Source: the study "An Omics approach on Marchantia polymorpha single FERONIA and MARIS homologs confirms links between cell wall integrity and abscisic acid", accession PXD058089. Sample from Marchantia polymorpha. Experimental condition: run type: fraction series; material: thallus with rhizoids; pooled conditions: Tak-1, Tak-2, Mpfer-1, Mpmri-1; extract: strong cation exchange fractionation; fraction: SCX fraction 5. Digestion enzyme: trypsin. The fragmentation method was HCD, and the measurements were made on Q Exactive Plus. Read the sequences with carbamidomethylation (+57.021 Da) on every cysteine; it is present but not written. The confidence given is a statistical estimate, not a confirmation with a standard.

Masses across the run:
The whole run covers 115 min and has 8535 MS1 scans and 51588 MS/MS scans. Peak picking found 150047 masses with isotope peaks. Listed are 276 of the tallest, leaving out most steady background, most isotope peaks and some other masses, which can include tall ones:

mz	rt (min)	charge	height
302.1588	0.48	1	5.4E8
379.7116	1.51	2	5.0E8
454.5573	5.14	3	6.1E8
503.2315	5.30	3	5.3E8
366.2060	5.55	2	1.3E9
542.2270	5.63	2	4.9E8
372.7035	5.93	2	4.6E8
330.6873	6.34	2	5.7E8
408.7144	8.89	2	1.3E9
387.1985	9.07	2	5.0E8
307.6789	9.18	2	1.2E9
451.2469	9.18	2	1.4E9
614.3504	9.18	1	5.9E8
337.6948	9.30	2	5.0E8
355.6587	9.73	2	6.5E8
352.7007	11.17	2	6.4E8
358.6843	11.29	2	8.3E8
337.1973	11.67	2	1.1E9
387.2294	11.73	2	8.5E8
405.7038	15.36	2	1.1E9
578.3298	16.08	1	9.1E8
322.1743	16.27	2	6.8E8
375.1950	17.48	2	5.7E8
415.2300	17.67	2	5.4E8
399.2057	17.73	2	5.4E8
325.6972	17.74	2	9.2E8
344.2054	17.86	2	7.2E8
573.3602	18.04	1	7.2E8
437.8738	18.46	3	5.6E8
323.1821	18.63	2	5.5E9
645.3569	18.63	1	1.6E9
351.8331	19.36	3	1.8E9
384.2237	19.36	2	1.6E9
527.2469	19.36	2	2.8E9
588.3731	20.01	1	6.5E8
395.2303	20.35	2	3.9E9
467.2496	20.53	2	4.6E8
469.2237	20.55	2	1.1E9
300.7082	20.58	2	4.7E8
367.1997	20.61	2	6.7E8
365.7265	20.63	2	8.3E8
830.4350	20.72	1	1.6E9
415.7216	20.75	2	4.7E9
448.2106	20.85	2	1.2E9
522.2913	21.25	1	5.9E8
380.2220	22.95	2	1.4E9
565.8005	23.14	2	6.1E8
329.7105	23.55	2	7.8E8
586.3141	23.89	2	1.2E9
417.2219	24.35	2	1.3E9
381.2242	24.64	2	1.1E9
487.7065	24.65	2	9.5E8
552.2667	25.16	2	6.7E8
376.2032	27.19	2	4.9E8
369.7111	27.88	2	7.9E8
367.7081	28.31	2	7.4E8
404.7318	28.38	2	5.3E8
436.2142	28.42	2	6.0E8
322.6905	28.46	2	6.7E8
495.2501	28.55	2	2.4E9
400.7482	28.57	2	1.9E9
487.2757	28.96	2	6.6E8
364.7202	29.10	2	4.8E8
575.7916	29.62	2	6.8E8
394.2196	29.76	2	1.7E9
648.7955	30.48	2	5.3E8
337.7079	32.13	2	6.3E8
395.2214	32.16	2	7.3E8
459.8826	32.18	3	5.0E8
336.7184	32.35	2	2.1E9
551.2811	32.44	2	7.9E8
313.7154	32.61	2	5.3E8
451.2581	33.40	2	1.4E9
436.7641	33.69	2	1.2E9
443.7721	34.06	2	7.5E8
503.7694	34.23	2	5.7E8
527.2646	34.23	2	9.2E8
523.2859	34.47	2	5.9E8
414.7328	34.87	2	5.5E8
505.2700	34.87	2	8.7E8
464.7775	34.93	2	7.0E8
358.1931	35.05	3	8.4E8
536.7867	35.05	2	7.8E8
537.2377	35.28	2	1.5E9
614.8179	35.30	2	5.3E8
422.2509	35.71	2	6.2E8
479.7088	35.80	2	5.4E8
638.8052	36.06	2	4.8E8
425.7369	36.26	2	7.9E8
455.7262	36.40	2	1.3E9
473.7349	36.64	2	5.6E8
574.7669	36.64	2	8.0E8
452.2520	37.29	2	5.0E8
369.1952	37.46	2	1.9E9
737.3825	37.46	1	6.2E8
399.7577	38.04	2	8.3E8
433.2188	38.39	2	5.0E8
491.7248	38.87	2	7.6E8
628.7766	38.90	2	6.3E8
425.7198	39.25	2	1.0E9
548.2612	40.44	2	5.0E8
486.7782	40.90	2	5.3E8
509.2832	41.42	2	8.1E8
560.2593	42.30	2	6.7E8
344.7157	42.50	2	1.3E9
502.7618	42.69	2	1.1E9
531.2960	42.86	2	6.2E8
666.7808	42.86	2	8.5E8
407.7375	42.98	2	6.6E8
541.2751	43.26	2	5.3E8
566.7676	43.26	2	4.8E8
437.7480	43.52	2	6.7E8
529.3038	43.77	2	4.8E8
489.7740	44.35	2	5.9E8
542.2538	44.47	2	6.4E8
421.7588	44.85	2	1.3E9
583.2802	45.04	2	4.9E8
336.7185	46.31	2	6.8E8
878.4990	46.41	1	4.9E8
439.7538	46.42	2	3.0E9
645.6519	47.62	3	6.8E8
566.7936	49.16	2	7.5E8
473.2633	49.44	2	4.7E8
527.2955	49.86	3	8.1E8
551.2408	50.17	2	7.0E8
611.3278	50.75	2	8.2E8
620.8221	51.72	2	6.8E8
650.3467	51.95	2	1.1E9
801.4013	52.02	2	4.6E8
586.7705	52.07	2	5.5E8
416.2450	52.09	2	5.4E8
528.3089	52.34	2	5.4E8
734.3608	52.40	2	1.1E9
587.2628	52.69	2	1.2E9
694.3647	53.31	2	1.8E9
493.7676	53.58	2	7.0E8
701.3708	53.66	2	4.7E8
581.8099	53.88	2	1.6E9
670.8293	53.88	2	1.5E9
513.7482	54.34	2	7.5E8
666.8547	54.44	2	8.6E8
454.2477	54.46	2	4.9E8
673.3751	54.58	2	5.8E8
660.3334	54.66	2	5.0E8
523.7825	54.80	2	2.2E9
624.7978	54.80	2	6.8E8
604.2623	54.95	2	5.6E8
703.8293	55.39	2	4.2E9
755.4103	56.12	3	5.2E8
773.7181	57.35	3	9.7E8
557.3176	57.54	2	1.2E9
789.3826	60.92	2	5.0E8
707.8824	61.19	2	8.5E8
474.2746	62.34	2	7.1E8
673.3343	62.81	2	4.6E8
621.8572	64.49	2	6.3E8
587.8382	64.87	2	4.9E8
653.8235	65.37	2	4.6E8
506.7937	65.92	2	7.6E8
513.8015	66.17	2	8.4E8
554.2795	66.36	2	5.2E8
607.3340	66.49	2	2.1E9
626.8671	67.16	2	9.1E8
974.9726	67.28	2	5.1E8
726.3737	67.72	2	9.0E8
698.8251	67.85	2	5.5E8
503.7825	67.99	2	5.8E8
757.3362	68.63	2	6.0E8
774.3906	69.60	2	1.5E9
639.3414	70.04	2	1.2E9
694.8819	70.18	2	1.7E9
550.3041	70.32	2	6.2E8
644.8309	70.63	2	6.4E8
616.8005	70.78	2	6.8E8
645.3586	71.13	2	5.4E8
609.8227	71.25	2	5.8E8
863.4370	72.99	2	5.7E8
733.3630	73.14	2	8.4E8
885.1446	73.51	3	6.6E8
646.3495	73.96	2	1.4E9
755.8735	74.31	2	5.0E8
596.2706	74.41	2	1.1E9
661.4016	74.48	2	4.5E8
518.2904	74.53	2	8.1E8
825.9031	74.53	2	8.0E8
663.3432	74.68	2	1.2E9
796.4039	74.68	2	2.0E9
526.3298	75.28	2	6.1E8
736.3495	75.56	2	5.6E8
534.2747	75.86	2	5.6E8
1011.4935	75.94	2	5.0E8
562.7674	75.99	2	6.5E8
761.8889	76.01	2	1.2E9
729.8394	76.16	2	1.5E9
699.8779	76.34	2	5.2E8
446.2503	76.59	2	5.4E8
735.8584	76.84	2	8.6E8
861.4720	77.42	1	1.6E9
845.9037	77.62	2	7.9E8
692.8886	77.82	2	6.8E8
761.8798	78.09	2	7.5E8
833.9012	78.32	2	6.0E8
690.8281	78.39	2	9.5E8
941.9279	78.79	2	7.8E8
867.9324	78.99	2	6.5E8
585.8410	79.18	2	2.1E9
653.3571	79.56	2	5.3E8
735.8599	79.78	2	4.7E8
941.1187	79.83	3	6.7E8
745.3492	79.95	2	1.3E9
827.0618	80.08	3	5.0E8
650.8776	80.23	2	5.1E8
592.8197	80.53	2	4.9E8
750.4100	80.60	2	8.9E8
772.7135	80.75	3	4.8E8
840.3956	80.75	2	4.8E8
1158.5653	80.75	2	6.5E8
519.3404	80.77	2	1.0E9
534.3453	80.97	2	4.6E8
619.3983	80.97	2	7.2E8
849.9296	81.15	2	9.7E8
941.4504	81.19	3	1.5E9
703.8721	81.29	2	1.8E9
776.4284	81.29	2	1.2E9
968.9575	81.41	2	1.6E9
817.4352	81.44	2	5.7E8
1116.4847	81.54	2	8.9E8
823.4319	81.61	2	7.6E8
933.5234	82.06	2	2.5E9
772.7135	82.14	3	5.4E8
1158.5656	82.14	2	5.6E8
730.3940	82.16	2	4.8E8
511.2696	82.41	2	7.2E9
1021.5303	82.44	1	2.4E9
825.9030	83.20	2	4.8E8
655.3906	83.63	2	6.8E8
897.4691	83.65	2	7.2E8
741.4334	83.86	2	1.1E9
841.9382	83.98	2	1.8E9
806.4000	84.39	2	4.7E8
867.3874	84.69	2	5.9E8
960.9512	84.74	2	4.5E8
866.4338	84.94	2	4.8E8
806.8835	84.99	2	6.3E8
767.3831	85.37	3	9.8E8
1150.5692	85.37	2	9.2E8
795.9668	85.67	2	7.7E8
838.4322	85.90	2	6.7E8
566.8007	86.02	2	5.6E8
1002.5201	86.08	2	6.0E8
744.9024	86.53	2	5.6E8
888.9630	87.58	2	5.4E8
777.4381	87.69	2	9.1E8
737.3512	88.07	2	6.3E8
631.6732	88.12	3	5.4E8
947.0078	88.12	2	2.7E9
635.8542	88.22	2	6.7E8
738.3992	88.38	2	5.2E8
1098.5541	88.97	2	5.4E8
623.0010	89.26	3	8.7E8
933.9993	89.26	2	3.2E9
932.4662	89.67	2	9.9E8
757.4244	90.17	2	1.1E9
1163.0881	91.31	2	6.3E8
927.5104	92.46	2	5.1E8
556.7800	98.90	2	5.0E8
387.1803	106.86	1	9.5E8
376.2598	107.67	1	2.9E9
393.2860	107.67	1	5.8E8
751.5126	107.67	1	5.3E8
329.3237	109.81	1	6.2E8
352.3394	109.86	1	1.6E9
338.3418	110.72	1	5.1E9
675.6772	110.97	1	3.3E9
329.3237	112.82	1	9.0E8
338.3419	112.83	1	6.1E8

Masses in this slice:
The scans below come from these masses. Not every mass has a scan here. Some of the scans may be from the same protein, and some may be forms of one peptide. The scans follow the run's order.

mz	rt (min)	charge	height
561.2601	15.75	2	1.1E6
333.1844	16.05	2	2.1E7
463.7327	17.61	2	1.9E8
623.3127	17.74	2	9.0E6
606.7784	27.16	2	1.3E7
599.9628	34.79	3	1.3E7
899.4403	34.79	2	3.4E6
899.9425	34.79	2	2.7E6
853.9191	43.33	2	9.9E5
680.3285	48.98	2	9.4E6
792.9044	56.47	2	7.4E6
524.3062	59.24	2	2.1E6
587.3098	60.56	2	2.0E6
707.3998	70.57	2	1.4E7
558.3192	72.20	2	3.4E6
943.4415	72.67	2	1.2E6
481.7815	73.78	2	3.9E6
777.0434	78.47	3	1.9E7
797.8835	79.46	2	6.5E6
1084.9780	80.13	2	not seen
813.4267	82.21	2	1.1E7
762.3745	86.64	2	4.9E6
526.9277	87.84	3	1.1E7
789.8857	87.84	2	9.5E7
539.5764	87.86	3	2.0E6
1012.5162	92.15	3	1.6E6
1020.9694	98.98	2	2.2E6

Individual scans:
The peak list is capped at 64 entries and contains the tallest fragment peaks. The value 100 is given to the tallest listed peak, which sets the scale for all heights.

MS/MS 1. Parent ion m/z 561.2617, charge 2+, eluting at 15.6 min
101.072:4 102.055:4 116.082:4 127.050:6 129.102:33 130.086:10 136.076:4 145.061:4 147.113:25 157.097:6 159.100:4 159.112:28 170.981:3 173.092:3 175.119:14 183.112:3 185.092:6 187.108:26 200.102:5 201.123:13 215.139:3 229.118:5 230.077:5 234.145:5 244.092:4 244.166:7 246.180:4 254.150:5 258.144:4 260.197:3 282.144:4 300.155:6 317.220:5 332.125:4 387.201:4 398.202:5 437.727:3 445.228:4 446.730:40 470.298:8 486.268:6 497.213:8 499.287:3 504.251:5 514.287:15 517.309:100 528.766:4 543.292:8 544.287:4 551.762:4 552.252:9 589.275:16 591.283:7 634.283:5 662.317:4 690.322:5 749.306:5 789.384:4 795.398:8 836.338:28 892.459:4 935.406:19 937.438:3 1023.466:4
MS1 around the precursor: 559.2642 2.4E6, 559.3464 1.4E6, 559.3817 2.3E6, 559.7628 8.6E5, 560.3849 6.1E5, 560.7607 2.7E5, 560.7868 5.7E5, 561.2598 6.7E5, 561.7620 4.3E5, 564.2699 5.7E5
Proposed peptide: SVVSDSNEER (moderate, 65%)
Protein: Uncharacterized protein (MARPO_0012s0024, A0A2R6XJ02), if the peptide is right
Fragment matches: 836.34 y7 | 159.11 a2 | 187.11 b2 | 935.41 y8 | 175.12 y1 | 552.25 precursor-H2O²⁺ | 634.28 y5 | 749.31 y6 | 102.06 immonium E

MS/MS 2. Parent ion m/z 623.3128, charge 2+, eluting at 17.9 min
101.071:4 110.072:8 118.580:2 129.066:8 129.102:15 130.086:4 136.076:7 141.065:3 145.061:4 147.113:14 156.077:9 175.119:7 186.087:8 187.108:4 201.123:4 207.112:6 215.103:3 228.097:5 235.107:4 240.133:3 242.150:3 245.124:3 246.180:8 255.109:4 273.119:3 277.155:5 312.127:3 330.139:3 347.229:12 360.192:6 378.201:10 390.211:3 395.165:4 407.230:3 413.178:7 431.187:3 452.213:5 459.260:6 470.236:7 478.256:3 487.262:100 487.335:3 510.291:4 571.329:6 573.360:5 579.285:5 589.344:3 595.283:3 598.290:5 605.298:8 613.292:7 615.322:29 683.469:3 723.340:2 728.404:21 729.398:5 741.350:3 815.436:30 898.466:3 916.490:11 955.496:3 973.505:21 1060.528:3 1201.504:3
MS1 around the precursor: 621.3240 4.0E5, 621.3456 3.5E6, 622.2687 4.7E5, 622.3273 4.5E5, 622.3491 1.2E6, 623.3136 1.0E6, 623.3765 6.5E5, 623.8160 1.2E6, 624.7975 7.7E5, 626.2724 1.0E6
Proposed peptide: AGGSGTSLQPSQR (very strong, 99%)
Protein: Uncharacterized protein (MARPO_0012s0024, A0A2R6XJ02)
Fragment matches: 487.26 y4 | 815.44 y7 | 615.32 y5 | 973.51 y9 | 728.40 y6 | 916.49 y8 | 186.09 b3 | 129.07 b2 | 175.12 y1 | 413.18 b6-H2O | 470.24 y4-NH3 | 613.29 b8-H2O | 579.29 y12-NH3²⁺ | 598.29 y5-NH3 | 201.12 internal SL | 101.07 a2 | 255.11 b4-H2O | 145.06 internal GS | 390.21 y3 | 741.35 b9-H2O | 273.12 b4 | 245.12 a4 | 1060.53 y10 | 955.50 y9-H2O | 242.15 internal LQ | 431.19 b6 | 330.14 b5 | 312.13 b5-H2O | 898.47 y8-H2O

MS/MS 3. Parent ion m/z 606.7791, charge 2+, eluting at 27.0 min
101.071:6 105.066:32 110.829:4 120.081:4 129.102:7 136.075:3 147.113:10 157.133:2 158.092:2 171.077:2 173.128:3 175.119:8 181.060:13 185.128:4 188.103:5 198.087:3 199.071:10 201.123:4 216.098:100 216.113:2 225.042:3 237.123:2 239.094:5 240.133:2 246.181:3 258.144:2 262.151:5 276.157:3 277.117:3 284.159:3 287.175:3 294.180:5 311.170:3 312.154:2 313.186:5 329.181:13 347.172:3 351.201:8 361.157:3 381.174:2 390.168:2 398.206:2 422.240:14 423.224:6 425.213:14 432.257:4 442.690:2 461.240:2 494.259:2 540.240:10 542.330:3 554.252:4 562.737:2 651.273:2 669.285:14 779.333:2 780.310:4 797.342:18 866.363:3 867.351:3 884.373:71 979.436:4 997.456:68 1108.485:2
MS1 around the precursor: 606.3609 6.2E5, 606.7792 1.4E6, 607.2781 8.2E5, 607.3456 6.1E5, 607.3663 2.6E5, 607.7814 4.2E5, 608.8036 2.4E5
Proposed peptide: SQLSQEDYSR (very strong, 99%)
Protein: Uncharacterized protein (AXG93_2402s1220, A0A176VUG9)
Fragment matches: 216.10 b2 | 884.37 y7 | 997.46 y8 | 797.34 y6 | 669.29 y5 | 425.21 y3 | 329.18 b3 | 199.07 b2-NH3 | 540.24 y4 | 175.12 y1 | 101.07 immonium Q | 262.15 y2 | 188.10 a2 | 780.31 y6-NH3 | 201.12 internal LS | 554.25 y9-H2O²⁺ | 136.08 immonium Y | 866.36 y7-H2O | 198.09 b2-H2O | 173.13 internal LS-CO | 867.35 y7-NH3 | 311.17 b3-H2O | 312.15 b3-NH3 | 779.33 y6-H2O | 1108.49 y9-NH3 | 442.69 y7²⁺ | 651.27 y5-H2O | 158.09 y1-NH3 | 398.21 b4-H2O | 390.17 y6-H2O²⁺

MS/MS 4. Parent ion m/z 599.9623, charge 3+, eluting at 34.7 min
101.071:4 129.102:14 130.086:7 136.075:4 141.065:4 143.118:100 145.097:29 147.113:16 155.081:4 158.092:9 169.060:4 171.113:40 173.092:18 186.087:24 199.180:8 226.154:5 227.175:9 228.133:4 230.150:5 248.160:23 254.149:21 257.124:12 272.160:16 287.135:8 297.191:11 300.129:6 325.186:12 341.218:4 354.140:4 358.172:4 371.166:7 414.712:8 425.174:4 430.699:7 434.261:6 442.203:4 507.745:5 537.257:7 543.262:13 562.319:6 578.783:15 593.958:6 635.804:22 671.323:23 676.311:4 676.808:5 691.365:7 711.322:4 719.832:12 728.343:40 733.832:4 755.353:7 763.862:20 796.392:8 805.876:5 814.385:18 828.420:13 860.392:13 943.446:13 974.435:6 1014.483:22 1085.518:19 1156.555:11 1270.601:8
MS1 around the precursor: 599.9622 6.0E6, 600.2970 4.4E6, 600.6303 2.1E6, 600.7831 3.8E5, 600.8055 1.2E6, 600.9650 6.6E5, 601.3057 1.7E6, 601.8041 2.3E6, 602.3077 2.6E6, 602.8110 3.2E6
Proposed peptide: GLTANANAAADHEQSVTK (very strong, 99%)
Protein: Uncharacterized protein (MARPO_0012s0024, A0A2R6XJ02)
Fragment matches: 143.12 a2 | 171.11 b2 | 728.34 y14²⁺ | 145.10 internal TA-CO | 186.09 internal AN | 248.16 y2 | 671.32 y13²⁺ | 635.80 y12²⁺ | 1014.48 y9 | 254.15 b3-H2O | 763.86 y15²⁺ | 1085.52 y10 | 173.09 internal TA | 814.39 y16²⁺ | 272.16 b3 | 147.11 y1 | 578.78 y11²⁺ | 129.10 y1-H2O | 828.42 y7 | 943.45 y8 | 543.26 y10²⁺ | 719.83 y14-NH3²⁺ | 325.19 b4-H2O | 257.12 internal ANA | 1156.56 y11 | 158.09 internal AN-CO | 414.71 y7²⁺ | 287.14 internal TAN | 1270.60 y12 | 755.35 y15-NH3²⁺ | 130.09 y1-NH3 | 691.37 y6 | 371.17 internal ANAN | 593.96 precursor-H2O³⁺ | 562.32 y5 | 300.13 internal NAN | 434.26 y4 | 805.88 y16-NH3²⁺ | 507.75 y9²⁺ | 230.15 y2-H2O | 155.08 internal TA-H2O | 358.17 internal TANA | 101.07 immonium Q

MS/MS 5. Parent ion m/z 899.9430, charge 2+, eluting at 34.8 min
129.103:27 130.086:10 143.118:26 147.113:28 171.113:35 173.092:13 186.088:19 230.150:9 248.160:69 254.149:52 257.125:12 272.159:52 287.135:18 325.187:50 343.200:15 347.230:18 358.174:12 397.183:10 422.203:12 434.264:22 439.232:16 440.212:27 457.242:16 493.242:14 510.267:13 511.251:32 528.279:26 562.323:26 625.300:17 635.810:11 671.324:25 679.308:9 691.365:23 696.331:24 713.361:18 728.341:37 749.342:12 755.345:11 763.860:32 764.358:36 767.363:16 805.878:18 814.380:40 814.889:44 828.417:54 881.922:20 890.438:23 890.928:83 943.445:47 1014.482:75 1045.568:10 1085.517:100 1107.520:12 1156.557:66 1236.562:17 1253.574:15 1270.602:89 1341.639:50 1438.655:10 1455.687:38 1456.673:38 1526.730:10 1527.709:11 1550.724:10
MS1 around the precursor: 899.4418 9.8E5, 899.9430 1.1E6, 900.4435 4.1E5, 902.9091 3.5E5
Proposed peptide: GLTANANAAADHEQSVTK selected as M+1 (very strong, 99%)
Protein: Uncharacterized protein (MARPO_0012s0024, A0A2R6XJ02)
Fragment matches: 1085.52 y10 | 1270.60 y12 | 890.93 precursor-NH3²⁺ | 1014.48 y9 | 248.16 y2 | 1156.56 y11 | 828.42 y7 | 272.16 b3 | 254.15 b3-H2O | 325.19 b4-H2O | 1341.64 y13 | 943.45 y8 | 814.89 y16²⁺+i | 814.38 y16²⁺ | 1455.69 y14 | 728.34 y14²⁺ | 764.36 y15²⁺+i | 171.11 b2 | 763.86 y15²⁺ | 511.25 b6-NH3 | 147.11 y1 | 440.21 b5-NH3 | 129.10 y1-H2O | 528.28 b6 | 143.12 a2 | 562.32 y5 | 671.32 y13²⁺ | 696.33 b8-NH3 | 691.37 y6 | 890.44 precursor-H2O²⁺ | 434.26 y4 | 186.09 internal AN | 805.88 y16-NH3²⁺ | 347.23 y3 | 713.36 b8 | 287.14 internal TAN | 625.30 b7-NH3 | 1236.56 b13 | 439.23 b5-H2O | 767.36 b9-NH3 | 457.24 b5 | 1253.57 y12-NH3 | 343.20 b4 | 510.27 b6-H2O | 173.09 internal TA | 358.17 internal TANA | 257.13 internal ANA | 1107.52 b12 | 635.81 y12²⁺ | 755.35 y15-NH3²⁺ | 1438.66 y14-NH3 | 130.09 y1-NH3 | 1526.73 y15 | 1550.72 b16 | 230.15 y2-H2O

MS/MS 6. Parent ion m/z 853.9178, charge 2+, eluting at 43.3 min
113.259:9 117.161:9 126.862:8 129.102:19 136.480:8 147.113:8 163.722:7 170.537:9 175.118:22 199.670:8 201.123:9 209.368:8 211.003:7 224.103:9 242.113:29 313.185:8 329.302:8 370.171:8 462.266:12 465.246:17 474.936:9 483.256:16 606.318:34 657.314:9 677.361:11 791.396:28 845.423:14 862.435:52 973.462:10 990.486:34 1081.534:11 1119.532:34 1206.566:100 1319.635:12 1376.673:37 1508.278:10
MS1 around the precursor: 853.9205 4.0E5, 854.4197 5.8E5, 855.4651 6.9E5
Proposed peptide: ASTAGLSEQANAGSSLSR (very strong, 99%)
Protein: Uncharacterized protein (MARPO_0012s0024, A0A2R6XJ02)
Fragment matches: 1206.57 y12 | 862.44 y9 | 1376.67 y14 | 1119.53 y11 | 606.32 y6 | 990.49 y10 | 242.11 b3-H2O | 791.40 y8 | 175.12 y1 | 483.26 b6-H2O | 462.27 y4 | 677.36 y7 | 973.46 y10-NH3 | 201.12 internal LS | 370.17 b5-H2O

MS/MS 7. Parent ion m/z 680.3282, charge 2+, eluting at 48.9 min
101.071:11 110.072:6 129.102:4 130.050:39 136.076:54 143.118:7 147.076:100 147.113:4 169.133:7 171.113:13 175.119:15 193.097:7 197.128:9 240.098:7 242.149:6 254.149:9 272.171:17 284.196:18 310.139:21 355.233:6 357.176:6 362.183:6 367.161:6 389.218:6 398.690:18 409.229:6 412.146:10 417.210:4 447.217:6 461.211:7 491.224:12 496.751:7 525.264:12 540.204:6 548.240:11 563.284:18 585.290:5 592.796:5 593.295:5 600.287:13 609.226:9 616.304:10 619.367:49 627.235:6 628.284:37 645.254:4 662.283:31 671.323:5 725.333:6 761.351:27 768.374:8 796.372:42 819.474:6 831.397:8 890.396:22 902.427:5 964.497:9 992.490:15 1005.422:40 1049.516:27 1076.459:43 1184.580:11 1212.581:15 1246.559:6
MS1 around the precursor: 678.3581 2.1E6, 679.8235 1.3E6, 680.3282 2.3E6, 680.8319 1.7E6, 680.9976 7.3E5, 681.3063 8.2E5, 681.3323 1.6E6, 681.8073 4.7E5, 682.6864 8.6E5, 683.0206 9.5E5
Proposed peptide: LGIADEVNSGNDR (very strong, 99%)
Protein: Uncharacterized protein (MARPO_0012s0024, A0A2R6XJ02)
Fragment matches: 1076.46 y10 | 1005.42 y9 | 662.28 y6 | 761.35 y7 | 890.40 y8 | 284.20 b3 | 175.12 y1 | 171.11 b2 | 548.24 y5 | 461.21 y4 | 143.12 a2 | 357.18 internal GIAD | 242.15 internal GIA | 1246.56 y12 | 355.23 b4 | 671.32 precursor-H2O²⁺ | 645.25 y6-NH3

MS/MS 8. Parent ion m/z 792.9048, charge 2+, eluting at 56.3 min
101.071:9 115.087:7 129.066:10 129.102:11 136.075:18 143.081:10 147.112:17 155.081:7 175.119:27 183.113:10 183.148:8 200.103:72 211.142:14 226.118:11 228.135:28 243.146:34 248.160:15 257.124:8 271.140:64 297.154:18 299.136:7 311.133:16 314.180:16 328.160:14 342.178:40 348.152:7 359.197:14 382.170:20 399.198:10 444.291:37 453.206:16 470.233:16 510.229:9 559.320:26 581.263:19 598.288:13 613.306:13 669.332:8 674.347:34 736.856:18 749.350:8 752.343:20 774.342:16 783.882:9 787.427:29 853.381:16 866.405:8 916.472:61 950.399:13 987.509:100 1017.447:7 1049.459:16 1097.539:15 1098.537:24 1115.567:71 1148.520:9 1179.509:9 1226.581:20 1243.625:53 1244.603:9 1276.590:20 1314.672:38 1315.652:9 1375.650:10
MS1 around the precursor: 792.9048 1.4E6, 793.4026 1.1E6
Proposed peptide: AAGAAQQAELDDGLVR (very strong, 99%)
Protein: CobW C-terminal domain-containing protein (AXG93_620s1220, A0A176VT33)
Fragment matches: 987.51 y9 | 200.10 b3 | 1115.57 y10 | 271.14 b4 | 916.47 y8 | 1243.63 y11 | 342.18 b5 | 1314.67 y12 | 444.29 y4 | 674.35 y6 | 243.15 a4 | 787.43 y7 | 175.12 y1 | 559.32 y5 | 1098.54 y10-NH3 | 581.26 b7-NH3 | 314.18 a5 | 453.21 b6-NH3 | 470.23 b6 | 328.16 internal AQQ | 598.29 b7 | 613.31 y11-H2O²⁺ | 129.07 internal AG | 143.08 b2 | 399.20 internal AAQQ | 101.07 immonium Q | 669.33 b8 | 257.12 internal QQ | 115.09 a2

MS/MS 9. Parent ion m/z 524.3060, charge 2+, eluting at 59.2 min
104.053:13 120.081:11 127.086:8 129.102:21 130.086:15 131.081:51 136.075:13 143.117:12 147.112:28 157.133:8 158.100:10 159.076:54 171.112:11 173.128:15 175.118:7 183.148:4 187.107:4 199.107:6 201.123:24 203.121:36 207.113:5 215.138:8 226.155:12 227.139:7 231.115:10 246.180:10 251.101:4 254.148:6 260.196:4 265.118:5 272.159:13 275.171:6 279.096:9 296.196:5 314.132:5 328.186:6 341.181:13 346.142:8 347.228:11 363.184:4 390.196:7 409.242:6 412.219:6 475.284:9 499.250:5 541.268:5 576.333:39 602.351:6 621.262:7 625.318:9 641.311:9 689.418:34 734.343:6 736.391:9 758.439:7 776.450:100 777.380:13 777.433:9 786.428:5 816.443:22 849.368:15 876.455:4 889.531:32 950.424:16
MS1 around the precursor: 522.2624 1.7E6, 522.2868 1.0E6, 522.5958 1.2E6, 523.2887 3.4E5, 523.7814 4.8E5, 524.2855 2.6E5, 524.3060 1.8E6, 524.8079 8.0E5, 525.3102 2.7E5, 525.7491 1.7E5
Proposed peptide: SALSITQSLK (very strong, 99%)
Protein: phospholipase D (MARPO_0353s0001, A0A2R6VYY9)
Fragment matches: 776.45 y7 | 159.08 b2 | 131.08 a2 | 576.33 y5 | 689.42 y6 | 889.53 y8 | 147.11 y1 | 201.12 internal LS | 129.10 y1-H2O | 130.09 y1-NH3 | 173.13 internal LS-CO | 341.18 b4-H2O | 272.16 b3 | 347.23 y3 | 475.28 y4 | 215.14 internal IT | 758.44 y7-H2O | 254.15 b3-H2O | 260.20 y2

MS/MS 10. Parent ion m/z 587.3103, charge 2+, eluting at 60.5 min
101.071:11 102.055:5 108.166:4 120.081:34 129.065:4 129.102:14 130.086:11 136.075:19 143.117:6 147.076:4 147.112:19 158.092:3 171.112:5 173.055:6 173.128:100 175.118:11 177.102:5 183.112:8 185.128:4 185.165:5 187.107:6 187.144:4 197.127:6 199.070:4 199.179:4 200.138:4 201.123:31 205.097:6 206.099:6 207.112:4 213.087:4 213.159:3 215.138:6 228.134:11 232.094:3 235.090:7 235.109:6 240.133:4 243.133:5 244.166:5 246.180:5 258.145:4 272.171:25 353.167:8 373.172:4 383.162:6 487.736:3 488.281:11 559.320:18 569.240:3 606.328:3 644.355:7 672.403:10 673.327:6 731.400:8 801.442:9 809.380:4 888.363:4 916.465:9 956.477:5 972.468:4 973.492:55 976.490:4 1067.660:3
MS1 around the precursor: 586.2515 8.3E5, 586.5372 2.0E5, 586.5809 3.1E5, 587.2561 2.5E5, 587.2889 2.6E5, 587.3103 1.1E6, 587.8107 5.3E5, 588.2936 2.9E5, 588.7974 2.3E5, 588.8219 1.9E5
Proposed peptide: SLGDELANQVK (very strong, 99%)
Protein: C2HC NPR-type domain-containing protein (AXG93_1913s1190, A0A176WIT2)
Fragment matches: 173.13 a2 | 973.49 y9 | 201.12 b2 | 147.11 y1 | 559.32 y5 | 129.10 y1-H2O | 130.09 y1-NH3 | 101.07 immonium Q | 228.13 internal QV | 488.28 y4 | 672.40 y6 | 916.47 y8 | 801.44 y7 | 183.11 b2-H2O | 143.12 internal LG-CO | 173.06 internal GD | 215.14 internal EL-CO | 102.06 immonium E | 956.48 y9-NH3 | 243.13 internal EL | 246.18 y2 | 171.11 internal LG | 200.14 internal QV-CO | 185.13 internal LA | 373.17 b4 | 258.15 b3 | 240.13 b3-H2O

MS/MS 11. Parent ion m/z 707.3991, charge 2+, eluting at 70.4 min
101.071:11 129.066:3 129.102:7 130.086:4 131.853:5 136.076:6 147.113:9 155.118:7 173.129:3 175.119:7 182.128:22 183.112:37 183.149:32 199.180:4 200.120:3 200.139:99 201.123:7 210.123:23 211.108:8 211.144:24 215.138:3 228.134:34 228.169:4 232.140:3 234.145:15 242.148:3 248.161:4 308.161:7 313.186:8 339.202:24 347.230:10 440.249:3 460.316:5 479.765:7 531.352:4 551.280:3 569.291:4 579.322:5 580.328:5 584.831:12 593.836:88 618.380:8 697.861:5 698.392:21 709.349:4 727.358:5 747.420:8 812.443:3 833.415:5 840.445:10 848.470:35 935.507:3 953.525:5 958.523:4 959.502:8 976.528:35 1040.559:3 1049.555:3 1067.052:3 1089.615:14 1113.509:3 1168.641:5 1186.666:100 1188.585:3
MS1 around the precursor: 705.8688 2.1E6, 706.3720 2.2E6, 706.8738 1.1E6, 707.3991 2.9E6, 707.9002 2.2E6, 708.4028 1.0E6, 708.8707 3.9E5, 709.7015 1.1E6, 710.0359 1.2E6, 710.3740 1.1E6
Proposed peptide: QVPLQTESALLSK (very strong, 99%)
Protein: Uncharacterized protein (MARPO_0012s0024, A0A2R6XJ02)
Fragment matches: 1186.67 y11 | 200.14 a2 | 593.84 y11²⁺ | 183.11 internal LS-H2O | 976.53 y9 | 848.47 y8 | 228.13 b2 | 183.15 internal PL-CO | 339.20 internal PLQ | 211.14 internal PL | 210.12 b2-H2O | 698.39 precursor-H2O²⁺ | 234.15 y2 | 1089.62 y10 | 584.83 y11-H2O²⁺ | 101.07 a1 | 347.23 y3 | 147.11 y1 | 959.50 y9-NH3 | 618.38 y6 | 211.11 b2-NH3 | 747.42 y7 | 201.12 internal LS | 129.10 y1-H2O | 479.77 y9-H2O²⁺ | 308.16 b3-NH3 | 460.32 y4 | 531.35 y5 | 130.09 y1-NH3 | 569.29 internal PLQTE | 958.52 y9-H2O | 173.13 internal LS-CO | 440.25 internal PLQT | 242.15 internal LQ | 1049.56 b10-H2O

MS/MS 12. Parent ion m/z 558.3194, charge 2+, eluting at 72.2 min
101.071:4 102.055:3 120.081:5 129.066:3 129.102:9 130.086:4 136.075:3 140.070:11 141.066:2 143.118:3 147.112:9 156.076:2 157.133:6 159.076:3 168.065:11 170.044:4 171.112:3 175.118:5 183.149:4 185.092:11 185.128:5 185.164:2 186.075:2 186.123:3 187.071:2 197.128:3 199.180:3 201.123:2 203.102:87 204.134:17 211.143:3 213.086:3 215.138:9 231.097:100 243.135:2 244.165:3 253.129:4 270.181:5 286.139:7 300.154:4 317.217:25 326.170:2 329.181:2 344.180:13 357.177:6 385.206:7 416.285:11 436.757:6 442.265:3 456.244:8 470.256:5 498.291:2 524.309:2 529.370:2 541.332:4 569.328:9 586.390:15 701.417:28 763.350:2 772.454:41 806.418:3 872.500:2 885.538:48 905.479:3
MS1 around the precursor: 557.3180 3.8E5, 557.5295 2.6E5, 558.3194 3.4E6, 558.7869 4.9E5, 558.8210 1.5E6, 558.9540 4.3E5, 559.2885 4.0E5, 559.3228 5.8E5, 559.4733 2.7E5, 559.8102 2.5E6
Proposed peptide: TELADGLVLGK (very strong, 99%)
Protein: AB hydrolase-1 domain-containing protein (AXG93_1748s1160, A0A176VIV9)
Fragment matches: 231.10 b2 | 203.10 a2 | 885.54 y9 | 772.45 y8 | 701.42 y7 | 317.22 y3 | 204.13 y2 | 586.39 y6 | 344.18 b3 | 416.29 y4 | 129.10 y1-H2O | 147.11 y1 | 215.14 internal EL-CO | 286.14 internal DGL | 385.21 internal DGLV | 157.13 internal LA-CO | 357.18 internal LADG | 270.18 internal GLV | 185.13 internal LA | 130.09 y1-NH3 | 300.15 internal LAD | 213.09 b2-H2O | 171.11 internal GL | 143.12 internal GL-CO | 102.06 immonium E | 159.08 internal AD-CO | 186.12 y2-H2O | 326.17 b3-H2O | 187.07 internal AD | 529.37 y5 | 243.14 internal EL

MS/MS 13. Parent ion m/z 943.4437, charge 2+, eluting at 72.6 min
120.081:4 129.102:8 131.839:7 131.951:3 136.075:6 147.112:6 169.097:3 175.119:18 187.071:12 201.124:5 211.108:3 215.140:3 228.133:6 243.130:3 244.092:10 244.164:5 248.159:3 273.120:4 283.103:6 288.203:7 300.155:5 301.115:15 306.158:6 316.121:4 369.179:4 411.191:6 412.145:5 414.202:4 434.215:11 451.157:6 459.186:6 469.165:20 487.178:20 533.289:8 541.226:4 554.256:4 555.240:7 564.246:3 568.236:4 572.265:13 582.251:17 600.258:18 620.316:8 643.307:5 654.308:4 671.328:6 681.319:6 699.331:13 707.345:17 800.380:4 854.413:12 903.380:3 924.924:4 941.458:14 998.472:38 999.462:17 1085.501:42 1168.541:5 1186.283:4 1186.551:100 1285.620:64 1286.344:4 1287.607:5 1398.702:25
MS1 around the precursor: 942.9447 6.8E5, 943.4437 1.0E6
Proposed peptide: GGGEGEIVTSGSFSSVQMR selected as M+1 (very strong, 99%)
Protein: Uncharacterized protein (MARPO_0012s0024, A0A2R6XJ02)
Fragment matches: 1186.55 y11 | 1285.62 y12 | 1085.50 y10 | 998.47 y9 | 1398.70 y13 | 487.18 b6 | 469.17 b6-H2O | 600.26 b7 | 175.12 y1 | 707.35 y6 | 582.25 b7-H2O | 301.12 b4 | 941.46 y8 | 699.33 b8 | 572.27 a7 | 187.07 internal GE | 854.41 y7 | 434.22 y3 | 244.09 internal GGE | 620.32 y5 | 533.29 y4 | 228.13 internal VQ | 681.32 b8-H2O | 459.19 a6 | 306.16 y2 | 283.10 b4-H2O | 1168.54 y11-H2O | 300.16 internal GEI | 201.12 internal VT | 643.31 y12²⁺ | 800.38 b9 | 273.12 a4 | 120.08 immonium F

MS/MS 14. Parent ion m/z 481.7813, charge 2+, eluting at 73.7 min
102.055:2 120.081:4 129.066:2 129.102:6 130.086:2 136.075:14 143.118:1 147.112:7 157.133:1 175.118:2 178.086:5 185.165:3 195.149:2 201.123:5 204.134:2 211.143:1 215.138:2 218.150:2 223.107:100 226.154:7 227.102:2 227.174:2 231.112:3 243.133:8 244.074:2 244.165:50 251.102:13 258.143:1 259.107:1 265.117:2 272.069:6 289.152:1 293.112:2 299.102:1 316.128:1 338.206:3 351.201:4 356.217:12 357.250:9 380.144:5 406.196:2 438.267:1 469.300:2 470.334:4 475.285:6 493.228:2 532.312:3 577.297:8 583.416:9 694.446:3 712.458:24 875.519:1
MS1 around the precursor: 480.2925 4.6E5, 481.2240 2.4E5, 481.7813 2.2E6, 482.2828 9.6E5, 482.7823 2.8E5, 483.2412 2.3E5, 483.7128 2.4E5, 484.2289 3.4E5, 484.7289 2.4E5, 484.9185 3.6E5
Proposed peptide: SYELLLPK (very strong, 99%)
Protein: Metallo-beta-lactamase domain-containing protein (AXG93_3810s1350, A0A176VCS2)
Fragment matches: 223.11 a2 | 244.17 y2 | 712.46 y6 | 136.08 immonium Y | 251.10 b2 | 356.22 internal ELL | 357.25 y3 | 583.42 y5 | 243.13 internal EL | 147.11 y1 | 226.15 y2-H2O | 129.10 y1-H2O | 380.14 b3 | 470.33 y4 | 694.45 y6-H2O | 338.21 internal ELL-H2O | 265.12 internal YE-CO | 227.17 internal LL | 130.09 y1-NH3 | 493.23 b4 | 469.30 internal ELLL | 293.11 internal YE | 102.06 immonium E | 215.14 internal EL-CO | 406.20 internal YEL | 875.52 y7 | 211.14 internal LP | 438.27 y7²⁺

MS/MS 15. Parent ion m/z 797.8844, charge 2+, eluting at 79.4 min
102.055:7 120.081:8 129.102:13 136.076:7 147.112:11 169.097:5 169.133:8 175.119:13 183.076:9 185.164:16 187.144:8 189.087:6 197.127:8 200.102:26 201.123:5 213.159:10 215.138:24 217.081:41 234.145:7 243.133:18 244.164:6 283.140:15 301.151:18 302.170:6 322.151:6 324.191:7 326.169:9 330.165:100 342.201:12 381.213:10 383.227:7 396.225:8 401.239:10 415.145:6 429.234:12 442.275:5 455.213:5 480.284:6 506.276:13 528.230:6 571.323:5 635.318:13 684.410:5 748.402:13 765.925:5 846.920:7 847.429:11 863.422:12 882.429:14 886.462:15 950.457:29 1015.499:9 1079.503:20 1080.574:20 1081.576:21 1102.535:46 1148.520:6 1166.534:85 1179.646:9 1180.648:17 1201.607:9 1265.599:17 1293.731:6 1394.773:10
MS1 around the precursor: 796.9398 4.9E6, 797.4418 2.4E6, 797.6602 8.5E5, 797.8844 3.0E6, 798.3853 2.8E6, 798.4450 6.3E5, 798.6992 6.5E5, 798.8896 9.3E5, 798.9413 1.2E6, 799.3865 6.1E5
Proposed peptide: TDLVSESDIEALM(ox)R (very strong, 99%)
Protein: CobW C-terminal domain-containing protein (AXG93_620s1220, A0A176VT33)
Fragment matches: 330.17 b3 | 1166.53 y10 | 1102.54 y10-CH4SO | 217.08 b2 | 950.46 y8 | 215.14 internal IE-CO | 1079.50 y9 | 243.13 internal IE | 1265.60 y11 | 185.16 internal LV-CO | 886.46 y8-CH4SO | 506.28 y4 | 748.40 y6 | 635.32 y5 | 175.12 y1 | 429.23 b4 | 863.42 y7 | 213.16 internal LV | 401.24 a4 | 1201.61 y11-CH4SO | 1015.50 y9-CH4SO | 102.06 immonium E | 189.09 a2 | 322.15 y2 | 302.17 a3 | 1148.52 y10-H2O | 571.32 y5-CH4SO | 442.28 y4-CH4SO

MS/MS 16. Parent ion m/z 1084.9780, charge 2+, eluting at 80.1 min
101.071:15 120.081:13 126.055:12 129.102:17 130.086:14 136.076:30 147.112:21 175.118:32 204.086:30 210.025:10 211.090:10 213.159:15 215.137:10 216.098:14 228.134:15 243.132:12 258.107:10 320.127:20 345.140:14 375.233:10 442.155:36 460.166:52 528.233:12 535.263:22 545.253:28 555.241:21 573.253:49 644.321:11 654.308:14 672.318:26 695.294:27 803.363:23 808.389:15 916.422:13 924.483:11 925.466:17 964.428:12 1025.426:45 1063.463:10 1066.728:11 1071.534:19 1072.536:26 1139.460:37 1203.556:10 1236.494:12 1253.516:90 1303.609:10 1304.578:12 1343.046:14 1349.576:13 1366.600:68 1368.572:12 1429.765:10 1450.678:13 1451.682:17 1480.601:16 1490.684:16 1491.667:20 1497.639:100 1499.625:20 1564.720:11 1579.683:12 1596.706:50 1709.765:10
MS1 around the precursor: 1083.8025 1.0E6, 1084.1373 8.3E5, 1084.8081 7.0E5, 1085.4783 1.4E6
Proposed peptide: SGAEDIVMLNNGCLCCTVR (very strong, 99%)
Protein: CobW C-terminal domain-containing protein (AXG93_620s1220, A0A176VT33)
Fragment matches: 1497.64 y12 | 1253.52 y10 | 1366.60 y11 | 460.17 b5 | 1596.71 y13 | 573.25 b6 | 1025.43 y8 | 1139.46 y9 | 442.16 b5-H2O | 175.12 y1 | 545.25 a6 | 695.29 y5 | 672.32 b7 | 803.36 b8 | 535.26 y4 | 555.24 b6-H2O | 1480.60 y12-NH3 | 213.16 internal IV | 228.13 internal LN | 808.39 y6 | 654.31 b7-H2O | 345.14 b4 | 216.10 b3 | 1349.58 y11-NH3 | 1236.49 y10-NH3 | 1579.68 y13-NH3 | 644.32 a7 | 258.11 internal GAE | 375.23 y3

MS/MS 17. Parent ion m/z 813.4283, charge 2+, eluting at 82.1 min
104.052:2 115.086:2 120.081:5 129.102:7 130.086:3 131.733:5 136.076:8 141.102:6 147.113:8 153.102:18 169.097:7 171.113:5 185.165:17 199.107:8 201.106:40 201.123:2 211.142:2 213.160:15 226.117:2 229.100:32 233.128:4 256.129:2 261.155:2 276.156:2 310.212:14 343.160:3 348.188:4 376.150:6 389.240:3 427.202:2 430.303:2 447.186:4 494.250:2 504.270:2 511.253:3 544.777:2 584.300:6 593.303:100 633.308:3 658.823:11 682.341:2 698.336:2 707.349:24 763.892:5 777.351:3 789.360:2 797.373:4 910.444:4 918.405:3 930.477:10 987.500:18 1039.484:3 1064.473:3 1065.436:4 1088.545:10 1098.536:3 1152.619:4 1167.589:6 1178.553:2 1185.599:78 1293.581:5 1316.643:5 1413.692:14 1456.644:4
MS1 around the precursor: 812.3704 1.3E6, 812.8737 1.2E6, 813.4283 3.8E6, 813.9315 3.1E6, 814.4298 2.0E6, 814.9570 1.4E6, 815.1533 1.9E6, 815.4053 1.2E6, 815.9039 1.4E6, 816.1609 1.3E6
Proposed peptide: VLPMPTGPSLEDIEK (very strong, 99%)
Protein: Uncharacterized protein (MARPO_0012s0024, A0A2R6XJ02)
Fragment matches: 593.30 y11²⁺ | 1185.60 y11 | 201.11 internal PM-CO | 229.10 internal PM | 707.35 y13²⁺ | 987.50 y9 | 185.17 a2 | 213.16 b2 | 1413.69 y13 | 310.21 b3 | 658.82 y12²⁺ | 1088.55 y10 | 930.48 y8 | 147.11 y1 | 199.11 internal PT | 129.10 y1-H2O | 584.30 y11-H2O²⁺ | 1167.59 y11-H2O | 171.11 internal PT-CO | 1316.64 y12 | 763.89 y14²⁺ | 343.16 internal TGPS | 130.09 y1-NH3 | 633.31 y5 | 389.24 y3 | 276.16 y2 | 256.13 internal PTG | 504.27 y4 | 201.12 internal SL | 494.25 y9²⁺ | 104.05 immonium M | 427.20 internal PMPT | 544.78 y10²⁺ | 211.14 internal LP

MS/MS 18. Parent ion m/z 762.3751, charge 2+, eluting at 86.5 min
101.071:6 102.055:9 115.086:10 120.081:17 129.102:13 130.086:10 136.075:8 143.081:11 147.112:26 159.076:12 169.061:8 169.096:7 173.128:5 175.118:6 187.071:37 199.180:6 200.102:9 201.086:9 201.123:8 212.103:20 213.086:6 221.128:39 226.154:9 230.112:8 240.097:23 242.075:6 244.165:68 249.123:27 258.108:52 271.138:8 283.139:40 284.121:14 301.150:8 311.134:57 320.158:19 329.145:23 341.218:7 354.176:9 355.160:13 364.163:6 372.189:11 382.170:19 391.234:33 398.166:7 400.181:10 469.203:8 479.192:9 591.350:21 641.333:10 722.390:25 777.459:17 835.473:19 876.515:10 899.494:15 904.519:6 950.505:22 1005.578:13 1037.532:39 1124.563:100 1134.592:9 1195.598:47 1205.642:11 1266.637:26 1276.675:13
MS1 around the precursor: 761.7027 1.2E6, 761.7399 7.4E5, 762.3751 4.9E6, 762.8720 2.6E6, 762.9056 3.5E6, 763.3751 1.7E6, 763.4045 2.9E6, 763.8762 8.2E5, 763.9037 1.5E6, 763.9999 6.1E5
Proposed peptide: EGAAASSDIMSLFPK (very strong, 99%)
Protein: Uncharacterized protein (MARPO_0012s0024, A0A2R6XJ02)
Fragment matches: 1124.56 y10 | 244.17 y2 | 311.13 b4-H2O | 258.11 b3 | 1195.60 y11 | 1037.53 y9 | 187.07 b2 | 391.23 y3 | 147.11 y1 | 1266.64 y12 | 722.39 y6 | 329.15 b4 | 240.10 b3-H2O | 950.51 y8 | 591.35 y5 | 835.47 y7 | 382.17 b5-H2O | 120.08 immonium F | 129.10 y1-H2O | 159.08 a2 | 143.08 internal AA | 372.19 a5 | 115.09 internal AA-CO | 130.09 y1-NH3 | 400.18 b5 | 102.06 a1 | 200.10 internal GAA | 226.15 y2-H2O | 271.14 internal GAAA | 169.06 b2-H2O | 230.11 a3 | 301.15 a4 | 201.12 internal SL | 469.20 b6-H2O | 173.13 internal SL-CO
Further peaks fit a co-eluting peptide: TFAAEEVSSMVLIK, 2+, precursor 762.90. Ions: 249.12 b2 | 320.16 b3 | 876.52 y8 | 1205.64 y11 | 1276.68 y12

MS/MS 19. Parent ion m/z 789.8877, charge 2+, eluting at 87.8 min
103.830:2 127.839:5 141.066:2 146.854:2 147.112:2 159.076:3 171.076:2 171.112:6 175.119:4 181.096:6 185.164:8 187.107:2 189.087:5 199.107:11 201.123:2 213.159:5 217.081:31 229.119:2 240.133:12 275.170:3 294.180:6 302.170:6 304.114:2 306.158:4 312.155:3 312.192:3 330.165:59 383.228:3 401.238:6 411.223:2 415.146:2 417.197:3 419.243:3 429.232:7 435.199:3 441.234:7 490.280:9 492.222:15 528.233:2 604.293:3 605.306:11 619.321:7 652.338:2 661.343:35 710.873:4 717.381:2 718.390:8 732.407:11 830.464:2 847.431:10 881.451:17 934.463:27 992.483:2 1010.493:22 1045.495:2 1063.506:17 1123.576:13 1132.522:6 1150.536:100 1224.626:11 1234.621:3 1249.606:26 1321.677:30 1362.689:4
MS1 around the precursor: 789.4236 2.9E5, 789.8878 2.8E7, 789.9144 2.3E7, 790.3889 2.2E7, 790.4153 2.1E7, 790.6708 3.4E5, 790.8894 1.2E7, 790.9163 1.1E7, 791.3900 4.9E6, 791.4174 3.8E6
Relative to scan 15, this peptide measures about 15.99 Da lighter. The peaks in common include scan 15's b2, b3, b4 and y1. Moved by the same mass: scan 15's y2 to 306.16, y4 to 490.28, y5 to 619.32, y6 to 732.41, y7 to 847.43.
Proposed peptide: TDLVSESDIEALMR (very strong, 99%)
Protein: CobW C-terminal domain-containing protein (AXG93_620s1220, A0A176VT33)
Fragment matches: 1150.54 y10 | 330.17 b3 | 217.08 b2 | 934.46 y8 | 1249.61 y11 | 1063.51 y9 | 732.41 y6 | 847.43 y7 | 490.28 y4 | 185.16 internal LV-CO | 619.32 y5 | 429.23 b4 | 401.24 a4 | 1132.52 y10-H2O | 302.17 a3 | 213.16 internal LV | 189.09 a2 | 175.12 y1 | 306.16 y2 | 1362.69 y12 | 419.24 y3 | 312.16 b3-H2O | 229.12 internal DL | 411.22 b4-H2O | 304.11 internal SES | 187.11 internal VS | 201.12 internal DL-CO | 1045.50 y9-H2O
Further peaks fit a co-eluting peptide: ASVPTIEYLLGCGAK, 2+, precursor 789.92. Ions: 147.11 y1 | 159.08 b2 | 275.17 y3 | 435.20 y4 | 492.22 y5 | 605.31 y6 | 718.39 y7 | 881.45 y8 | 1010.49 y9 | 1123.58 y10 | 1224.63 y11 | 1321.68 y12

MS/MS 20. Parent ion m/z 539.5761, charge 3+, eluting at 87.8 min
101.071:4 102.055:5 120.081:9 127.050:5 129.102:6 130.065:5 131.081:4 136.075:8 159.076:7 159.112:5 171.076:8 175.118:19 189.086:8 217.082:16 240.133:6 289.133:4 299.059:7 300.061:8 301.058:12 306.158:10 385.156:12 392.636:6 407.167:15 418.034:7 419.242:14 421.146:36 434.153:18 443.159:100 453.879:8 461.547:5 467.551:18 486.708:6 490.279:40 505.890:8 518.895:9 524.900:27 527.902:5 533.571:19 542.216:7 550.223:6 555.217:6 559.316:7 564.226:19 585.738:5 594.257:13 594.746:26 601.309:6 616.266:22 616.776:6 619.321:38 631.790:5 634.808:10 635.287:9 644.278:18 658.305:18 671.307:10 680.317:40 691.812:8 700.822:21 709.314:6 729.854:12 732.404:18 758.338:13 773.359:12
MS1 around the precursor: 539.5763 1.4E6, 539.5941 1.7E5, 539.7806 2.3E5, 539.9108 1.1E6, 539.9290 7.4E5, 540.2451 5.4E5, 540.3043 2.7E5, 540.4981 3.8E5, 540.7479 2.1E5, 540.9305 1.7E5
Compared with scan 19, this peptide measures about 37.95 Da heavier. The peaks in common include that scan's b2, y1, y2, y3, y4, y5 and y6.
Proposed peptide: TDLVSESDIEALMR + a calcium ion in place of two protons (+37.947 Da) (site open) (strong, 90%)
Protein: CobW C-terminal domain-containing protein (AXG93_620s1220, A0A176VT33)
Fragment matches: 490.28 y4 | 619.32 y5 | 594.75 y10²⁺ | 700.82 y12²⁺ | 175.12 y1 | 533.57 precursor-H2O³⁺ | 467.55 y12³⁺ | 644.28 y11²⁺ | 732.40 y6 | 217.08 b2 | 419.24 y3 | 758.34 y13²⁺ | 306.16 y2 | 189.09 a2 | 505.89 y13³⁺ | 691.81 y12-H2O²⁺ | 601.31 y5-H2O | 486.71 y8²⁺ | 585.74 y10-H2O²⁺ | 102.06 immonium E | 289.13 y2-NH3

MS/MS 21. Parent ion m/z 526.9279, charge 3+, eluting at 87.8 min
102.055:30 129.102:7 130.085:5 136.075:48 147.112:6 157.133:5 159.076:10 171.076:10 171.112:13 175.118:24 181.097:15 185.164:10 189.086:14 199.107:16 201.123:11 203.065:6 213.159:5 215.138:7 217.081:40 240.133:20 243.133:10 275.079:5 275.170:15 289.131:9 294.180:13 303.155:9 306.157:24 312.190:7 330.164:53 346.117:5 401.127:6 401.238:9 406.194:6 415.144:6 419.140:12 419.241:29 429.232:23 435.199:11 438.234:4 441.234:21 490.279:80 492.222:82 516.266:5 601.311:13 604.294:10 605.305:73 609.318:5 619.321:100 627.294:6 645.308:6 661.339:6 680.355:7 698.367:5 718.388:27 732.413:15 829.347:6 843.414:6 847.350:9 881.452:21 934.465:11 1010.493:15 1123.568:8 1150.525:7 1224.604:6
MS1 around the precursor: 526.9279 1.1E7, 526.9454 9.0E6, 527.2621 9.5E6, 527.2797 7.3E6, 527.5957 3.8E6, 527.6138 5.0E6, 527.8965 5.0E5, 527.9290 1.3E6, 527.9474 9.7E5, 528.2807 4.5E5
The same neutral mass as scan 19, in a different charge state and at about the same time. The peaks in common include that scan's b4, y1, y2, y3, y4, y5, y8 and y10.
Proposed peptide: TDLVSESDIEALMR (very strong, 99%)
Protein: CobW C-terminal domain-containing protein (AXG93_620s1220, A0A176VT33)
Fragment matches: 619.32 y5 | 490.28 y4 | 330.16 b3 | 217.08 b2 | 102.06 immonium E | 419.24 y3 | 175.12 y1 | 306.16 y2 | 429.23 b4 | 189.09 a2 | 601.31 y5-H2O | 419.14 internal SESD | 934.47 y8 | 243.13 internal IE | 185.16 internal LV-CO | 401.24 a4 | 289.13 y2-NH3 | 1150.53 y10 | 215.14 internal IE-CO | 829.35 b8-H2O | 645.31 b6 | 627.29 b6-H2O | 203.07 internal SD | 213.16 internal LV | 516.27 b5
Further peaks fit a co-eluting peptide: ASVPTIEYLLGCGAK, 3+, precursor 526.95. Ions: 147.11 y1 | 159.08 b2 | 275.17 y3 | 435.20 y4 | 492.22 y5 | 605.31 y6 | 698.37 b7 | 718.39 y7 | 881.45 y8 | 1010.49 y9

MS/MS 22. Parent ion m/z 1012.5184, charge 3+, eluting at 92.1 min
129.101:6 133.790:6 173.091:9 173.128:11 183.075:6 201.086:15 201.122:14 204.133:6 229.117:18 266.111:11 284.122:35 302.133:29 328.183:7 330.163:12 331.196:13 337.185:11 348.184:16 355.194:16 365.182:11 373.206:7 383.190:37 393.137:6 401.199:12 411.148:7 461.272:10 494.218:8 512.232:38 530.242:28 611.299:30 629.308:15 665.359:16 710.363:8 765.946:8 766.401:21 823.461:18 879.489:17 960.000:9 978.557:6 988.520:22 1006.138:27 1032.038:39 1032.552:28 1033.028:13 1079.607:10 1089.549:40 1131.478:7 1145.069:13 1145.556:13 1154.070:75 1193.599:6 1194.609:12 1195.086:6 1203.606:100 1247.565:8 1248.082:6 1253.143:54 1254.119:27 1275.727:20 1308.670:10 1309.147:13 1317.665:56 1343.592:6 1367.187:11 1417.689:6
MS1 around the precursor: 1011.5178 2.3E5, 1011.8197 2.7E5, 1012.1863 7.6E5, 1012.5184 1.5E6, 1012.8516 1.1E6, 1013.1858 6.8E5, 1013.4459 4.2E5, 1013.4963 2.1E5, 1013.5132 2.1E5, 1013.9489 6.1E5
Proposed peptide: EATVEVVEDSGSADDRVPVTVITGFLGSGK selected as M+1 (very strong, 99%)
Protein: CobW C-terminal domain-containing protein (AXG93_620s1220, A0A176VT33)
Fragment matches: 1203.61 y24²⁺ | 1154.07 y23²⁺ | 1317.67 y26²⁺ | 1253.14 y25²⁺ | 1089.55 y22²⁺ | 1032.04 y21²⁺ | 512.23 b5-H2O | 383.19 b4-H2O | 284.12 b3-H2O | 611.30 b6-H2O | 302.13 b3 | 530.24 b5 | 988.52 y20²⁺ | 766.40 y8 | 1275.73 y13 | 823.46 y16²⁺ | 229.12 internal VE | 879.49 y9 | 348.18 y4 | 665.36 y7 | 629.31 b6 | 201.09 b2 | 201.12 internal TV | 1145.56 y23-NH3²⁺ | 1145.07 y23-H2O²⁺ | 1309.15 y26-NH3²⁺ | 330.16 internal TVE | 401.20 b4 | 1194.61 y24-H2O²⁺ | 173.13 internal TV-CO | 1367.19 y27²⁺ | 461.27 y5 | 1079.61 y11 | 1308.67 y26-H2O²⁺ | 173.09 a2 | 960.00 y19²⁺ | 765.95 y15²⁺ | 710.36 b7-H2O | 328.18 internal VEV | 373.21 a4 | 978.56 y10 | 1195.09 y24-NH3²⁺ | 183.08 b2-H2O | 129.10 y1-H2O | 204.13 y2

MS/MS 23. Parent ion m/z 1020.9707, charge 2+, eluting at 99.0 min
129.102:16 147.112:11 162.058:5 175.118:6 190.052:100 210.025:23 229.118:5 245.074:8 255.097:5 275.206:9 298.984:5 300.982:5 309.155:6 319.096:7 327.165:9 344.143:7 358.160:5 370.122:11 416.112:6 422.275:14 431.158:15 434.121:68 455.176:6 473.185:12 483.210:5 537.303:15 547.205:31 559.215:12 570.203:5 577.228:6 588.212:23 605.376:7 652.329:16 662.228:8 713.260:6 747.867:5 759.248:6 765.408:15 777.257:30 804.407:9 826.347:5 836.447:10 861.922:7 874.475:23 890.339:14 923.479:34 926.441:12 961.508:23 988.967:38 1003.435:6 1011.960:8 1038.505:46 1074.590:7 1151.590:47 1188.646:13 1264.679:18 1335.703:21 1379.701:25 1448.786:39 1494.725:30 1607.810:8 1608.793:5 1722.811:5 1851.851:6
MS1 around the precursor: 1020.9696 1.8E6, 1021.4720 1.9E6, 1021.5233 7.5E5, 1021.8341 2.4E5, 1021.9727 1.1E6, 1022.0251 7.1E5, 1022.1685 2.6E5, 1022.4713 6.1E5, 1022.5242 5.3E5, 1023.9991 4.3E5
Proposed peptide: (ac)-M(ox)EDLDDLLDSALDDFKK (very strong, 99%)
Protein: Uncharacterized protein (AXG93_2402s1220, A0A176VUG9)
Fragment matches: 190.05 b1 | 434.12 b3 | 1151.59 y10 | 1038.51 y9 | 988.97 precursor-CH4SO²⁺ | 923.48 y8 | 547.21 b4 | 777.26 b6 | 1494.73 y13 | 1379.70 y12 | 1264.68 y11 | 652.33 y5 | 129.10 y1-H2O | 537.30 y4 | 765.41 y6 | 890.34 b7 | 422.28 y3 | 473.19 internal EDLD | 926.44 y16²⁺ | 147.11 y1 | 370.12 b3-CH4SO | 836.45 y7 | 804.41 y14²⁺ | 275.21 y2 | 1011.96 precursor-H2O²⁺ | 1607.81 y14 | 662.23 b5 | 245.07 internal ED | 344.14 internal DLD | 319.10 b2 | 861.92 y15²⁺ | 713.26 b6-CH4SO | 416.11 b3-H2O | 759.25 b6-H2O | 229.12 internal DL | 483.21 b4-CH4SO | 747.87 y13²⁺ | 255.10 b2-CH4SO | 358.16 internal EDL | 826.35 b7-CH4SO | 162.06 a1

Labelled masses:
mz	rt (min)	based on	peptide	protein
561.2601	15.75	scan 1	SVVSDSNEER (uncertain)	Uncharacterized protein (A0A2R6XJ02), if the peptide is right
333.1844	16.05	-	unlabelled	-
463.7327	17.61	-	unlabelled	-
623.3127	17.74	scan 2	AGGSGTSLQPSQR	Uncharacterized protein (A0A2R6XJ02)
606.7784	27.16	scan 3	SQLSQEDYSR	Uncharacterized protein (A0A176VUG9)
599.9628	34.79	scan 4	GLTANANAAADHEQSVTK	Uncharacterized protein (A0A2R6XJ02)
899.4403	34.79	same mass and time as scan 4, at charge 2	GLTANANAAADHEQSVTK	Uncharacterized protein (A0A2R6XJ02)
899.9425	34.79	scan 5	GLTANANAAADHEQSVTK selected as M+1	Uncharacterized protein (A0A2R6XJ02)
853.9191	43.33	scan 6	ASTAGLSEQANAGSSLSR	Uncharacterized protein (A0A2R6XJ02)
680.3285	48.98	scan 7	LGIADEVNSGNDR	Uncharacterized protein (A0A2R6XJ02)
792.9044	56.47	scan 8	AAGAAQQAELDDGLVR	CobW C-terminal domain-containing protein (A0A176VT33)
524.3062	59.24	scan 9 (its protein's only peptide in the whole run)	SALSITQSLK	phospholipase D (A0A2R6VYY9) (rests on one peptide)
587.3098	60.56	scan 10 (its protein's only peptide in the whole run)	SLGDELANQVK	C2HC NPR-type domain-containing protein (A0A176WIT2) (rests on one peptide)
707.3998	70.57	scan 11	QVPLQTESALLSK	Uncharacterized protein (A0A2R6XJ02)
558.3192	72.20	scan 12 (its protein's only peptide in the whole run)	TELADGLVLGK	AB hydrolase-1 domain-containing protein (A0A176VIV9) (rests on one peptide)
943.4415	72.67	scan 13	GGGEGEIVTSGSFSSVQMR selected as M+1	Uncharacterized protein (A0A2R6XJ02)
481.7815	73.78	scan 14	SYELLLPK	Metallo-beta-lactamase domain-containing protein (A0A176VCS2)
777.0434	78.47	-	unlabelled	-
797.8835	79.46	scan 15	TDLVSESDIEALM(ox)R	CobW C-terminal domain-containing protein (A0A176VT33)
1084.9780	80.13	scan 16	SGAEDIVMLNNGCLCCTVR	CobW C-terminal domain-containing protein (A0A176VT33)
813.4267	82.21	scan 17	VLPMPTGPSLEDIEK	Uncharacterized protein (A0A2R6XJ02)
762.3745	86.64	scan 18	EGAAASSDIMSLFPK	Uncharacterized protein (A0A2R6XJ02)
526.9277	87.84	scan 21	TDLVSESDIEALMR	CobW C-terminal domain-containing protein (A0A176VT33)
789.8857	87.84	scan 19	TDLVSESDIEALMR	CobW C-terminal domain-containing protein (A0A176VT33)
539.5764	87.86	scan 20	TDLVSESDIEALMR, carrying a calcium ion in place of two protons (+37.947 Da) at an undetermined site	CobW C-terminal domain-containing protein (A0A176VT33)
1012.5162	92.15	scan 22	EATVEVVEDSGSADDRVPVTVITGFLGSGK selected as M+1	CobW C-terminal domain-containing protein (A0A176VT33)
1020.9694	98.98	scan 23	(ac)-M(ox)EDLDDLLDSALDDFKK	Uncharacterized protein (A0A176VUG9)

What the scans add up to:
- Scans 2, 4, 5, 6, 7, 11, 13, 17 and 18: 8 peptides of Uncharacterized protein (MARPO_0012s0024, A0A2R6XJ02). These scans cover residues 107-119, 452-464, 637-651, 686-718, 1080-1098, 1198-1210 and 1233-1250 of its 1561 residues. Scan 1 may belong here too.
- Scans 3 and 23: 2 peptides of Uncharacterized protein (AXG93_2402s1220, A0A176VUG9). These scans cover residues 1-17 and 197-206 of its 287 residues.
- Scans 8, 15, 16, 19, 20, 21 and 22: 4 peptides of CobW C-terminal domain-containing protein (AXG93_620s1220, A0A176VT33). These scans cover residues 101-146, 184-202 and 295-308 of its 504 residues.